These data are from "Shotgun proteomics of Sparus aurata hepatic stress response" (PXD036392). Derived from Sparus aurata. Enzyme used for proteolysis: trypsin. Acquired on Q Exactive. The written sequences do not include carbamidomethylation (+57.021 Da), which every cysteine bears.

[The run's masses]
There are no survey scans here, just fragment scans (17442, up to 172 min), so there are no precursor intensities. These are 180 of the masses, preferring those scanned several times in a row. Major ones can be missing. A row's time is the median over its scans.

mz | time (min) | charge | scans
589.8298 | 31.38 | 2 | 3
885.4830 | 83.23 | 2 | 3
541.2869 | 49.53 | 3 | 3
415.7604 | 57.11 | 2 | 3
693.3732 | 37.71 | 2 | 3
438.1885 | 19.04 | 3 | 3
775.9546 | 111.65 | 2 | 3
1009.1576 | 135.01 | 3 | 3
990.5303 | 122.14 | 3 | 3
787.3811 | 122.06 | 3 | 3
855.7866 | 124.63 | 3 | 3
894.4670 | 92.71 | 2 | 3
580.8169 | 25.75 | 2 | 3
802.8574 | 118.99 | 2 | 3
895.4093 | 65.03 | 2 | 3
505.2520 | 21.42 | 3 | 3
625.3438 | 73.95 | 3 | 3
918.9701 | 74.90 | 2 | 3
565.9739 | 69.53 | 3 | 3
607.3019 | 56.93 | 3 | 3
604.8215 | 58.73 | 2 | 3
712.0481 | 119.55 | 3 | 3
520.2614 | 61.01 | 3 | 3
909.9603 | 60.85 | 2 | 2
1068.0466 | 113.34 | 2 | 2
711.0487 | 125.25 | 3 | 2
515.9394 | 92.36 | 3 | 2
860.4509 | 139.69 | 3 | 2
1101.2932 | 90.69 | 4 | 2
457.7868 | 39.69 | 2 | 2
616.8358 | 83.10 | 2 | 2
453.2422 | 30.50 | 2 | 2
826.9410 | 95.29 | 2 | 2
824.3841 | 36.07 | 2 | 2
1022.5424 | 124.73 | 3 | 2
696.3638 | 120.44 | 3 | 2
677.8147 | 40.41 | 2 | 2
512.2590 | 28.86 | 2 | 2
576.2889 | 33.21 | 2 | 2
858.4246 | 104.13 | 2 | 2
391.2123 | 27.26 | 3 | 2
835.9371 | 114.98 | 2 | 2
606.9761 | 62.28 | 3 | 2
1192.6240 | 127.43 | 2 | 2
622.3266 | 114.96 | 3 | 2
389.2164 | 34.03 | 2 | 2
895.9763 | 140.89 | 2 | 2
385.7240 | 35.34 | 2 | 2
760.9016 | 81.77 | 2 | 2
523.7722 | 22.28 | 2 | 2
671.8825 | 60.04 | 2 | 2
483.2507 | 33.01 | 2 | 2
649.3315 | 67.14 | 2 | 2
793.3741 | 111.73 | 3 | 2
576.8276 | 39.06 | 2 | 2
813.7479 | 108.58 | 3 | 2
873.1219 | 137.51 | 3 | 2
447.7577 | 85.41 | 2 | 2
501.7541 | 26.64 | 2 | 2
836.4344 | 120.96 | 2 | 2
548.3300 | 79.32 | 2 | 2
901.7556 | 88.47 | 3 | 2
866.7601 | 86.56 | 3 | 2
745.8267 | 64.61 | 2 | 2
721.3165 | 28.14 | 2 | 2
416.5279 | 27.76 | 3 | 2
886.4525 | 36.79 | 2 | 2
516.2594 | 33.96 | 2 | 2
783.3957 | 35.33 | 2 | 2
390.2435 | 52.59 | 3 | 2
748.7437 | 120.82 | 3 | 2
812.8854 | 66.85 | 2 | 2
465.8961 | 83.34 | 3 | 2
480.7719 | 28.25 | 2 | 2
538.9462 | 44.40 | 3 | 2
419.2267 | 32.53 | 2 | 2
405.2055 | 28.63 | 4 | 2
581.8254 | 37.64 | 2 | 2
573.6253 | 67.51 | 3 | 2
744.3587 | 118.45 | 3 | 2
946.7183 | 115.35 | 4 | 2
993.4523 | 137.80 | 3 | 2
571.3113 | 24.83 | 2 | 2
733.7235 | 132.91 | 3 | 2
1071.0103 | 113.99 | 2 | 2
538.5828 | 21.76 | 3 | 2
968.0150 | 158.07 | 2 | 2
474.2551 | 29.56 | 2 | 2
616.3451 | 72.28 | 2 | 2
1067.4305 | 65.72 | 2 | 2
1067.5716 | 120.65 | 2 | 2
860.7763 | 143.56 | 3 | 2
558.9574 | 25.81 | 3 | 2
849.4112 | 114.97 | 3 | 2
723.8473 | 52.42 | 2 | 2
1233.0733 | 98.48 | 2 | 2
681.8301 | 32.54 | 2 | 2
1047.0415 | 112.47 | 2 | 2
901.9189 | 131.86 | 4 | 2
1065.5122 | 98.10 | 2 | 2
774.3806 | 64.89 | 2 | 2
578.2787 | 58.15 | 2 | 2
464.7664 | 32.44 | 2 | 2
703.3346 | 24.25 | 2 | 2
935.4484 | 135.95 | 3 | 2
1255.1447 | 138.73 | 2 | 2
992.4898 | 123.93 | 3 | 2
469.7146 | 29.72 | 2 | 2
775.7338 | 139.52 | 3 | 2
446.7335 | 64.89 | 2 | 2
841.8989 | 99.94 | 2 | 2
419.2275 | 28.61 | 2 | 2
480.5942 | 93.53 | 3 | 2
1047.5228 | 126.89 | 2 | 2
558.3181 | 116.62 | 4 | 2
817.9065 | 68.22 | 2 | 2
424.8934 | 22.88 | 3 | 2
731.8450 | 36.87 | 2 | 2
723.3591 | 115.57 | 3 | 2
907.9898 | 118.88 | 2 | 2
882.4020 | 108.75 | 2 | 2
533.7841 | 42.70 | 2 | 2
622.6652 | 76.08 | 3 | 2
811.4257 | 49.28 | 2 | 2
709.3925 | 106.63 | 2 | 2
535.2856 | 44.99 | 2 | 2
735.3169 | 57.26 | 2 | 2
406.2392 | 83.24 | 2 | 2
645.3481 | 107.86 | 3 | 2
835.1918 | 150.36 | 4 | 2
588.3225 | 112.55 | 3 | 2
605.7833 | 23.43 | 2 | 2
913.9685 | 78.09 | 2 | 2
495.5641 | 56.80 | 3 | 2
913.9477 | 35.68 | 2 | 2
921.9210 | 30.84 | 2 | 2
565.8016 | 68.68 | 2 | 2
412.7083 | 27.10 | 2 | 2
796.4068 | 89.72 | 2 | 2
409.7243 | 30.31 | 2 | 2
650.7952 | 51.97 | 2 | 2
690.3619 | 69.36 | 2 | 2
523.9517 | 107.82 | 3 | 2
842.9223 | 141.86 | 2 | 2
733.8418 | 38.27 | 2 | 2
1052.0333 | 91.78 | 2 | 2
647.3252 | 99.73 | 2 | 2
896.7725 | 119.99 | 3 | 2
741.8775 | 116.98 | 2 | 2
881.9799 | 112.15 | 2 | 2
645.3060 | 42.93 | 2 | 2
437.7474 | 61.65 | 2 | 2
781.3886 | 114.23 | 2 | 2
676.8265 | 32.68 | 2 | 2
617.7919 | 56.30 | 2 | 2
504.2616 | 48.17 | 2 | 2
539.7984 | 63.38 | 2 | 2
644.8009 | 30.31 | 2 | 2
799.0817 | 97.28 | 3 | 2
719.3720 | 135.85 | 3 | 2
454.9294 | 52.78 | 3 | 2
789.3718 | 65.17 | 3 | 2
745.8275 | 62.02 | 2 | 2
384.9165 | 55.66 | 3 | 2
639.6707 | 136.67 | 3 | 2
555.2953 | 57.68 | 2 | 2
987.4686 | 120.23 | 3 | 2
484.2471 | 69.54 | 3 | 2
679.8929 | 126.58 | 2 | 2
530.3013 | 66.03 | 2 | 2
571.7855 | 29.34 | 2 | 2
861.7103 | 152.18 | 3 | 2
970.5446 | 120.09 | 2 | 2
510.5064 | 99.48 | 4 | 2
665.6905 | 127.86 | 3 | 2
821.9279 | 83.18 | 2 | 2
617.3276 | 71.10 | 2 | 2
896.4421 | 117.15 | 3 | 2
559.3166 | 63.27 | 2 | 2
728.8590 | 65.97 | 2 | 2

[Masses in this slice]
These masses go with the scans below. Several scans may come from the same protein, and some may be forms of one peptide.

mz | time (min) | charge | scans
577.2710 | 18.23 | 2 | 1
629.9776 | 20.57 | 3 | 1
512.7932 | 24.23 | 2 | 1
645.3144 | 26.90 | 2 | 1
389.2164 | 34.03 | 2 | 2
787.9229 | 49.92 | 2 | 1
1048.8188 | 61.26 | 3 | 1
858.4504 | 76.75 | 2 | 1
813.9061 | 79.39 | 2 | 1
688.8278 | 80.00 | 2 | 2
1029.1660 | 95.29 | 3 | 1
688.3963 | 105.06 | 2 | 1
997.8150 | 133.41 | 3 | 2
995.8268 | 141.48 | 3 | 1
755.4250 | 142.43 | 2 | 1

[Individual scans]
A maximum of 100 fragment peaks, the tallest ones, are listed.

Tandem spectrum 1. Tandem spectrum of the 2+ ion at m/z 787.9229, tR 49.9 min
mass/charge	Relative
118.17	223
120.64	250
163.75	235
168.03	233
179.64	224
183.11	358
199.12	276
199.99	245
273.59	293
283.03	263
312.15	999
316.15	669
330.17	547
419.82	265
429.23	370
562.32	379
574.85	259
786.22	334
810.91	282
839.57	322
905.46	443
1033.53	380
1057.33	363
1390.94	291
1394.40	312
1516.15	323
Marked peaks: 562.32 (y5), 905.46 (y8 +TNQ), 1033.53 (y9 +Q), 330.17 (b3 +LSE), 429.23 (b4 +V), 183.11 (b2-H2O), 312.15 (b3-H2O), 316.15 (internal-SEV)
Leading candidate: LSEVIQTNQNLTSK
Estimated confidence: probable

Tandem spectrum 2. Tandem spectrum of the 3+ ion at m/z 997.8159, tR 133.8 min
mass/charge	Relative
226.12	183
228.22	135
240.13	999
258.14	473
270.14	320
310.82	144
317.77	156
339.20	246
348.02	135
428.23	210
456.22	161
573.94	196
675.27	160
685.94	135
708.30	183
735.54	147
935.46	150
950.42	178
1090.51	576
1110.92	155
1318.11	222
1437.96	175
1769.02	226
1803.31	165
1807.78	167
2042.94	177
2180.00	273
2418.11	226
Marked peaks: 708.30 (y6), 950.42 (y8 +EI), 2180.00 (y19), 1090.51 (y19^2), 1318.11 (y23^2), 258.14 (b3 +GLS), 240.13 (b3-H2O), 339.20 (b4-H2O), 226.12 (internal-PQ), 270.14 (internal-PAT), 456.22 (internal-PATW)
Leading candidate: GLSVPATWPQFTSSGHQFLEINSDMNK
Estimated confidence: possible

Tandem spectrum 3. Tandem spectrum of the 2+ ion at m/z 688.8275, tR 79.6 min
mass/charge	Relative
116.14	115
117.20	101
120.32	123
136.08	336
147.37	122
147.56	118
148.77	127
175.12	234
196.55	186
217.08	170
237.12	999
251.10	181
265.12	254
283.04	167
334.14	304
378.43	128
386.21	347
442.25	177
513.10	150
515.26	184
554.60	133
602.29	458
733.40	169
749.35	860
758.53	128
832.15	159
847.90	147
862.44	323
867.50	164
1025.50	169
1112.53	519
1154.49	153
Marked peaks: 175.12 (y1 +R), 386.21 (y3 +PN), 515.26 (y4 +E), 602.29 (y5 +S), 749.35 (y6 +F), 862.44 (y7 +L), 1025.50 (y8 +Y), 1112.53 (y9 +S), 265.12 (b2 +TY), 334.14 (b3-H2O), 237.12 (a2), 217.08 (internal-SE), 251.10 (internal-YS), 136.08 (immonium Y)
Leading candidate: TYSYLFSEPNR
Estimated confidence: confident

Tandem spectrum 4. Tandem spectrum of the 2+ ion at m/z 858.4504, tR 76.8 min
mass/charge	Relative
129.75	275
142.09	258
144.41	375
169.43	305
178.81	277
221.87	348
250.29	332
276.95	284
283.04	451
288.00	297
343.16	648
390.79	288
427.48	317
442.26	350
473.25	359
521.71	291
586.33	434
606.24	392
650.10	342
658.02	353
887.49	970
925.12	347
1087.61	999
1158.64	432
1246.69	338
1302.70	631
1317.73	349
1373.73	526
Marked peaks: 473.25 (y4), 586.33 (y5 +L), 887.49 (y8 +TTV), 1087.61 (y10 +SI), 1158.64 (y11 +A), 1302.70 (y13 +GS), 1373.73 (y14 +A), 343.16 (b3 +VDQ)
Leading candidate: VDQAGSASITTVLSNPR
Estimated confidence: probable

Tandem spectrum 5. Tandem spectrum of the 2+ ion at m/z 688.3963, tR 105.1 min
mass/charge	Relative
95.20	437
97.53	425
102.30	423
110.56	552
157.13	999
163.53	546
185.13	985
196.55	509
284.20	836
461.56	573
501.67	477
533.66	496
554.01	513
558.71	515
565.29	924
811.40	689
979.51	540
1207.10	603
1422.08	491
Marked peaks: 565.29 (y5), 979.51 (y9), 185.13 (b2 +AL), 284.20 (b3 +V), 157.13 (a2)
Leading candidate: ALVLTVDVPYTGK
Estimated confidence: probable

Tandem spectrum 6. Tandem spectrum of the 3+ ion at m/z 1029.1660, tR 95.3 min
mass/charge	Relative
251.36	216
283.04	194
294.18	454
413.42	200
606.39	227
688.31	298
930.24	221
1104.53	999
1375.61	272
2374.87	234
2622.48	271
Marked peaks: 294.18 (y2 +FK), 1104.53 (y9), 1375.61 (b12), 688.31 (b12^2)
Leading candidate: SVDYPRDPTTNEITAAIHPQLQDNDFK
Estimated confidence: possible

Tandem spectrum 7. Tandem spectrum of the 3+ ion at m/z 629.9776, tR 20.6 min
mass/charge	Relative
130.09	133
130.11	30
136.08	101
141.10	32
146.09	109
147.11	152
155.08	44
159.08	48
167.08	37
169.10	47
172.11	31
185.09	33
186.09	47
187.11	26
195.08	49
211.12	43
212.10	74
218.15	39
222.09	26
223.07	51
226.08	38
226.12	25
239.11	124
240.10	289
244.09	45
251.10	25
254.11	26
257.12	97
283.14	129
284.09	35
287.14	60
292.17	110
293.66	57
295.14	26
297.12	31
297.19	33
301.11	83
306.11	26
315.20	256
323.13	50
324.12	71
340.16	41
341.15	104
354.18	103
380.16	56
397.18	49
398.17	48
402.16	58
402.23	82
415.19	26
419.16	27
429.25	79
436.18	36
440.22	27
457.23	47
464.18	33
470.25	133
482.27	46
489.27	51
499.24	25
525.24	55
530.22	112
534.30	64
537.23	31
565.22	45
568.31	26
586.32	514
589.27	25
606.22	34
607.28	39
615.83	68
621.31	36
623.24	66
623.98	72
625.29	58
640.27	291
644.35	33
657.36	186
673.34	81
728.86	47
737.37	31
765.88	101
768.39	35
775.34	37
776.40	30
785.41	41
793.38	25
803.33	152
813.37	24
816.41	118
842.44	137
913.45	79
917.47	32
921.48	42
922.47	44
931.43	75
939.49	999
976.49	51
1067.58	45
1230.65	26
Marked peaks: 147.11 (y1 +K), 218.15 (y2 +A), 315.20 (y3 +P), 402.23 (y4 +S), 489.27 (y5 +S), 586.32 (y6 +P), 293.66 (y6^2), 657.36 (y7 +A), 785.41 (y8 +Q), 842.44 (y9 +G), 939.49 (y10 +P), 470.25 (y10^2), 1067.58 (y11 +K), 534.30 (y11^2), 1230.65 (y12 +Y), 615.83 (y12^2), 673.34 (y13^2 +D), 737.37 (y14^2 +Q), 765.88 (y15^2 +G), 816.41 (y16^2 +T), 257.12 (b2 +QQ), 415.19 (b4 +TG), 130.09 (y1-NH3), 297.19 (y3-H2O), 568.31 (y6-H2O), 768.39 (y8-NH3), 921.48 (y10-H2O), 922.47 (y10-NH3), 728.86 (y14-NH3^2), 239.11 (b2-H2O), 240.10 (b2-NH3), 340.16 (b3-H2O), 341.15 (b3-NH3), 397.18 (b4-H2O), 398.17 (b4-NH3), 525.24 (b5-H2O), 640.27 (b6-H2O), 803.33 (b7-H2O), 931.43 (b8-H2O), 607.28 (b11-H2O^2), 623.98 (precursor-H2O^3), 141.10 (internal-AP-CO), 155.08 (internal-PG), 159.08 (internal-TG), 167.08 (internal-PS-H2O), 169.10 (internal-AP), 185.09 (internal-PS), 186.09 (internal-GQ), 244.09 (internal-QD), 283.14 (internal-PGQ), 287.14 (internal-QTG), 292.17 (internal-YK), 301.11 (internal-GQD), 354.18 (internal-PGQA), 402.16 (internal-TGQD), 440.22 (internal-PSSPA), 464.18 (internal-GQDY), 136.08 (immonium Y)
Leading candidate: QQTGQDYKPGQAPSSPAK
Estimated confidence: confident

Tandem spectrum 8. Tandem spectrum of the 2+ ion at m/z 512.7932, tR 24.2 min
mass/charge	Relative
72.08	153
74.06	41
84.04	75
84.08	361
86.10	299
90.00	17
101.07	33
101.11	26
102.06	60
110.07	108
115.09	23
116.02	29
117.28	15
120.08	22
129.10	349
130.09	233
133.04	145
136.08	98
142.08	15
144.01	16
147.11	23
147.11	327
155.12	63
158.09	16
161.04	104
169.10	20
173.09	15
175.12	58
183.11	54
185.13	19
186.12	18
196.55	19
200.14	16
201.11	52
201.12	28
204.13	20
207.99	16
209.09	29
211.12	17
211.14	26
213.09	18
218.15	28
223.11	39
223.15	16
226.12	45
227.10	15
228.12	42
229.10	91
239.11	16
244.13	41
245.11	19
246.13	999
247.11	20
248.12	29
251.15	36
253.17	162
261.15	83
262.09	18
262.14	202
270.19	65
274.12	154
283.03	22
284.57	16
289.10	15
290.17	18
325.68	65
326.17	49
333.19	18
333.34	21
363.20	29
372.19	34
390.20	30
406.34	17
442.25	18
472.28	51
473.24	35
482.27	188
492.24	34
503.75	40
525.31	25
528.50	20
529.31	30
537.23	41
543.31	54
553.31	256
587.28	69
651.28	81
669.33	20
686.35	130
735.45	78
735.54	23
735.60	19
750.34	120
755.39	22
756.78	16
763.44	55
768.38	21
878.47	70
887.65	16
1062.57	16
Marked peaks: 147.11 (y1 +K), 262.14 (y2 +D), 472.28 (y4 +PL), 543.31 (y5 +A), 755.39 (y7 +PD), 270.19 (b2 +IR), 482.27 (b4 +PD), 553.31 (b5 +A), 325.68 (b6^2 +P), 763.44 (b7 +L), 878.47 (b8 +D), 129.10 (y1-H2O), 130.09 (y1-NH3), 244.13 (y2-H2O), 245.11 (y2-NH3), 525.31 (y5-H2O), 253.17 (b2-NH3), 735.45 (a7), 326.17 (internal-PLD), 84.08 (immonium K-NH3), 86.10 (immonium L/I), 101.11 (immonium K)
Leading candidate: IRPDAPLDK
Estimated confidence: confident
Probably mixed in: CIVNM[Oxidation]EGGK/2 at m/z 512.23, with 204.13 (y2), 261.15 (y3), 274.12 (b2), 390.20 (y4), 537.23 (y5), 651.28 (y6), 750.34 (y7)

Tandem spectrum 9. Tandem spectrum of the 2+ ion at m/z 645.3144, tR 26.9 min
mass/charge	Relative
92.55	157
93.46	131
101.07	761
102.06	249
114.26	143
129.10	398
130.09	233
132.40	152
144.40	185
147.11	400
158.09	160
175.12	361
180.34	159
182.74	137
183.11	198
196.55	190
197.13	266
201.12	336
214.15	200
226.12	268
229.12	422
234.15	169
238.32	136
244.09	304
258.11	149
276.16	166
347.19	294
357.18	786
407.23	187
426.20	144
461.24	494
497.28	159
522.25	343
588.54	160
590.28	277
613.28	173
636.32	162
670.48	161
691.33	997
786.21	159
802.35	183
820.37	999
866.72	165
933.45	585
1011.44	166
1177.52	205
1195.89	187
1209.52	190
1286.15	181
Marked peaks: 147.11 (y1 +K), 276.16 (y2 +E), 347.19 (y3 +A), 461.24 (y4 +N), 590.28 (y5 +E), 691.33 (y6 +T), 820.37 (y7 +E), 933.45 (y8 +L), 229.12 (b2 +ID), 357.18 (b3 +Q), 129.10 (y1-H2O), 130.09 (y1-NH3), 802.35 (y7-H2O), 522.25 (y9-H2O^2), 201.12 (a2), 244.09 (internal-DQ), 101.07 (immonium Q), 102.06 (immonium E)
Leading candidate: IDQLETENAEK
Estimated confidence: confident

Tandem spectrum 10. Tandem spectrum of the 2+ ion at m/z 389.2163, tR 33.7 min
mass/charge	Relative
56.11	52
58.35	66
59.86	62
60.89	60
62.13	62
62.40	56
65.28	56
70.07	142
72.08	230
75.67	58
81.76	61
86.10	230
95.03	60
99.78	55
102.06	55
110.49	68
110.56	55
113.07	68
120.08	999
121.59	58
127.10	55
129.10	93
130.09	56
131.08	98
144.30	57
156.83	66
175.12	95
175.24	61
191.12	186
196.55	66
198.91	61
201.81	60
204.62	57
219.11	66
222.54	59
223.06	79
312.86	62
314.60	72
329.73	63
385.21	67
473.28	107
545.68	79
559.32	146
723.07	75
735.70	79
Marked peaks: no ion series assigned
Leading candidate: no confident match

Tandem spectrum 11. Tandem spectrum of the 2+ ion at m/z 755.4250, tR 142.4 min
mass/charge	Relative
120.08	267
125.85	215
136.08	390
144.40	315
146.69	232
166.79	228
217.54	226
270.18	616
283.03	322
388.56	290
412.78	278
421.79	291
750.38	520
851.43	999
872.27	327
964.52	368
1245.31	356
Marked peaks: 750.38 (y8), 851.43 (y9 +T), 964.52 (y10 +I), 270.18 (b3 +GLV), 120.08 (immonium F), 136.08 (immonium Y)
Leading candidate: GLVYLITGGSGFLGR
Estimated confidence: probable

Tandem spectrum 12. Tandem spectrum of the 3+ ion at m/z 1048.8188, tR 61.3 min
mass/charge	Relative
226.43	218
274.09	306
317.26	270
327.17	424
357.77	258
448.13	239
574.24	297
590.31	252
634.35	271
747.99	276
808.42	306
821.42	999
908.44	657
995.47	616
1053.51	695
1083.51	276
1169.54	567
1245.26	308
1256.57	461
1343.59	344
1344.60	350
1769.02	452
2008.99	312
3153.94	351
Marked peaks: 821.42 (y7), 908.44 (y8 +S), 995.47 (y9 +S), 1169.54 (y11 +SS), 1256.57 (y12 +S), 1343.59 (y13 +S), 327.17 (b4), 634.35 (b7 +PPI), 808.42 (b9 +SS), 1053.51 (b12 +SSA), 1344.60 (y13 M+1)
Leading candidate: PGTAPPISSSSAPSTTTSSSSSSSSSPSGLYER
Estimated confidence: probable

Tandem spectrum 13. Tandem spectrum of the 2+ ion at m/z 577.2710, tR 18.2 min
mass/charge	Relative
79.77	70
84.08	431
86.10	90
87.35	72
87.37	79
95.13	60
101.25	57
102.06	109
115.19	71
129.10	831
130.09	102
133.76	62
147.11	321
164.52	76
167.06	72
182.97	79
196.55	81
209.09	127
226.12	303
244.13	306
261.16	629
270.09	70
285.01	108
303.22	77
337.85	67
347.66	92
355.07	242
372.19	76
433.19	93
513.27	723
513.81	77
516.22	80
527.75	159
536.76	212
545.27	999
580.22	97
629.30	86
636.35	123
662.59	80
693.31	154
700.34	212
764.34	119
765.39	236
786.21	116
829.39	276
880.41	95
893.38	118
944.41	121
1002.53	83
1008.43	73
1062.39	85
Marked peaks: 147.11 (y1 +K), 261.16 (y2 +N), 433.19 (b3 +RM[Oxidation]E), 580.22 (b4 +M[Oxidation]), 693.31 (b5 +L), 764.34 (b6 +A), 893.38 (b7 +E), 129.10 (y1-H2O), 130.09 (y1-NH3), 244.13 (y2-NH3), 372.19 (y3-H2O), 516.22 (b4-CH4SO), 629.30 (b5-CH4SO), 700.34 (b6-CH4SO), 829.39 (b7-CH4SO), 545.27 (precursor-CH4SO^2), 84.08 (immonium K-NH3), 86.10 (immonium L/I), 102.06 (immonium E)
Leading candidate: RM[Oxidation]EM[Oxidation]LAENK
Estimated confidence: confident

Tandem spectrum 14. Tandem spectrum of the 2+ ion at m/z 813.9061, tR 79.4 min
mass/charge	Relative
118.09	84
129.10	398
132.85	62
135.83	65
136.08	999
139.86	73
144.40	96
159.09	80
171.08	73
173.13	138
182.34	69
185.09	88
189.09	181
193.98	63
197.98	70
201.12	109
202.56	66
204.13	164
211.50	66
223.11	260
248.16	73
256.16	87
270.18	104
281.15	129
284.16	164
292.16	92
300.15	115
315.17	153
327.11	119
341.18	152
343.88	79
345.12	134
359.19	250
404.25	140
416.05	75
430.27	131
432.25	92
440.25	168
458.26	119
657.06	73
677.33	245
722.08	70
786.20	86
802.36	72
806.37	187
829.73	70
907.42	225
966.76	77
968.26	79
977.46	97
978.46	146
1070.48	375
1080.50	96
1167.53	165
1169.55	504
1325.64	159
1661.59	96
Marked peaks: 204.13 (y2 +GK), 432.25 (y4 +VE), 677.33 (y7 +GGM), 806.37 (y8 +E), 907.42 (y9 +T), 1070.48 (y10 +Y), 1169.55 (y11 +V), 1325.64 (y13 +GV), 189.09 (b2 +TS), 359.19 (b4 +LG), 458.26 (b5 +V), 129.10 (y1-H2O), 315.17 (y3-H2O), 171.08 (b2-H2O), 284.16 (b3-H2O), 341.18 (b4-H2O), 440.25 (b5-H2O), 430.27 (a5), 173.13 (internal-SL-CO), 201.12 (internal-SL), 256.16 (internal-GVV), 270.18 (internal-LGV), 136.08 (immonium Y)
Leading candidate: TSLGVVYTEGGMVEGK
Estimated confidence: confident

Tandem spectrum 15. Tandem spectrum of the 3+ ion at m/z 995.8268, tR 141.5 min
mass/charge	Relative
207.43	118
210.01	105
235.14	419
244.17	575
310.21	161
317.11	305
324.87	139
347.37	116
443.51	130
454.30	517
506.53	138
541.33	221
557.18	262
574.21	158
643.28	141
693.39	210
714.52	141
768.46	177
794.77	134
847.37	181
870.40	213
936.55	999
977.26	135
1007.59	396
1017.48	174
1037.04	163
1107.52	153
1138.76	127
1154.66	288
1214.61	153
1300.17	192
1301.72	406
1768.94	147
Marked peaks: 244.17 (y2 +PK), 454.30 (y4 +PL), 541.33 (y5 +S), 768.46 (y7 +NL), 936.55 (y9 +PA), 1007.59 (y10 +A), 1154.66 (y11 +F), 1301.72 (y12 +F), 317.11 (b3 +DSN), 574.21 (b6 +AGE), 557.18 (b6-NH3)
Leading candidate: DSNAGELQVSDGHFVQFFAPANLSPLPK
Estimated confidence: probable

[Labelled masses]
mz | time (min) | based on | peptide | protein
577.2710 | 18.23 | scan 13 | RM[Oxidation]EM[Oxidation]LAENK | Cytochrome P450, family 2, subfamily X, polypeptide 9 (A0A671VJ39)
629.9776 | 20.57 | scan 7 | QQTGQDYKPGQAPSSPAK | EPRS1
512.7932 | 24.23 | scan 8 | IRPDAPLDK | Alcohol dehydrogenase 5-like (A0A671YHK2)
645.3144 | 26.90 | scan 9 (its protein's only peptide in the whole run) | IDQLETENAEK | C1q domain-containing protein (A0A671U0U7) (rests on one peptide)
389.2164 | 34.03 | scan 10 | unlabelled | -
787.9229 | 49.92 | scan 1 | LSEVIQTNQNLTSK | ESYT1
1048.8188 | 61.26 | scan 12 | PGTAPPISSSSAPSTTTSSSSSSSSSPSGLYER | EPRS1
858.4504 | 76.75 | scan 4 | VDQAGSASITTVLSNPR | N-acyl-aromatic-L-amino acid amidohydrolase (A0A671TVW0)
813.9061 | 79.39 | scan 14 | TSLGVVYTEGGMVEGK | CEL
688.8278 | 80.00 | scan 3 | TYSYLFSEPNR | CEL
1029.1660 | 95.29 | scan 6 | SVDYPRDPTTNEITAAIHPQLQDNDFK (uncertain) | N-acyl-aromatic-L-amino acid amidohydrolase (A0A671TVW0), if the peptide is right
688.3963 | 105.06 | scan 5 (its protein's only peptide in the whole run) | ALVLTVDVPYTGK | HAO2 (rests on one peptide)
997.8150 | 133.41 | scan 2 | GLSVPATWPQFTSSGHQFLEINSDMNK (uncertain) | CEL, if the peptide is right
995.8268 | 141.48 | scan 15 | DSNAGELQVSDGHFVQFFAPANLSPLPK | ITIH2
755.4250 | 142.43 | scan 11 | GLVYLITGGSGFLGR | HSD3B7

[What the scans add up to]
- Scans 3 and 14: 2 peptides of Carboxylic ester hydrolase (CEL, A0A671YWI1). These scans cover residues 20-35 and 429-439 of its 576 residues. Scan 2 may belong here too.
- Scans 7 and 12: 2 peptides of Bifunctional glutamate/proline--tRNA ligase (EPRS1, A0A671YUF6). These scans cover residues 880-912 and 1032-1049 of its 1675 residues.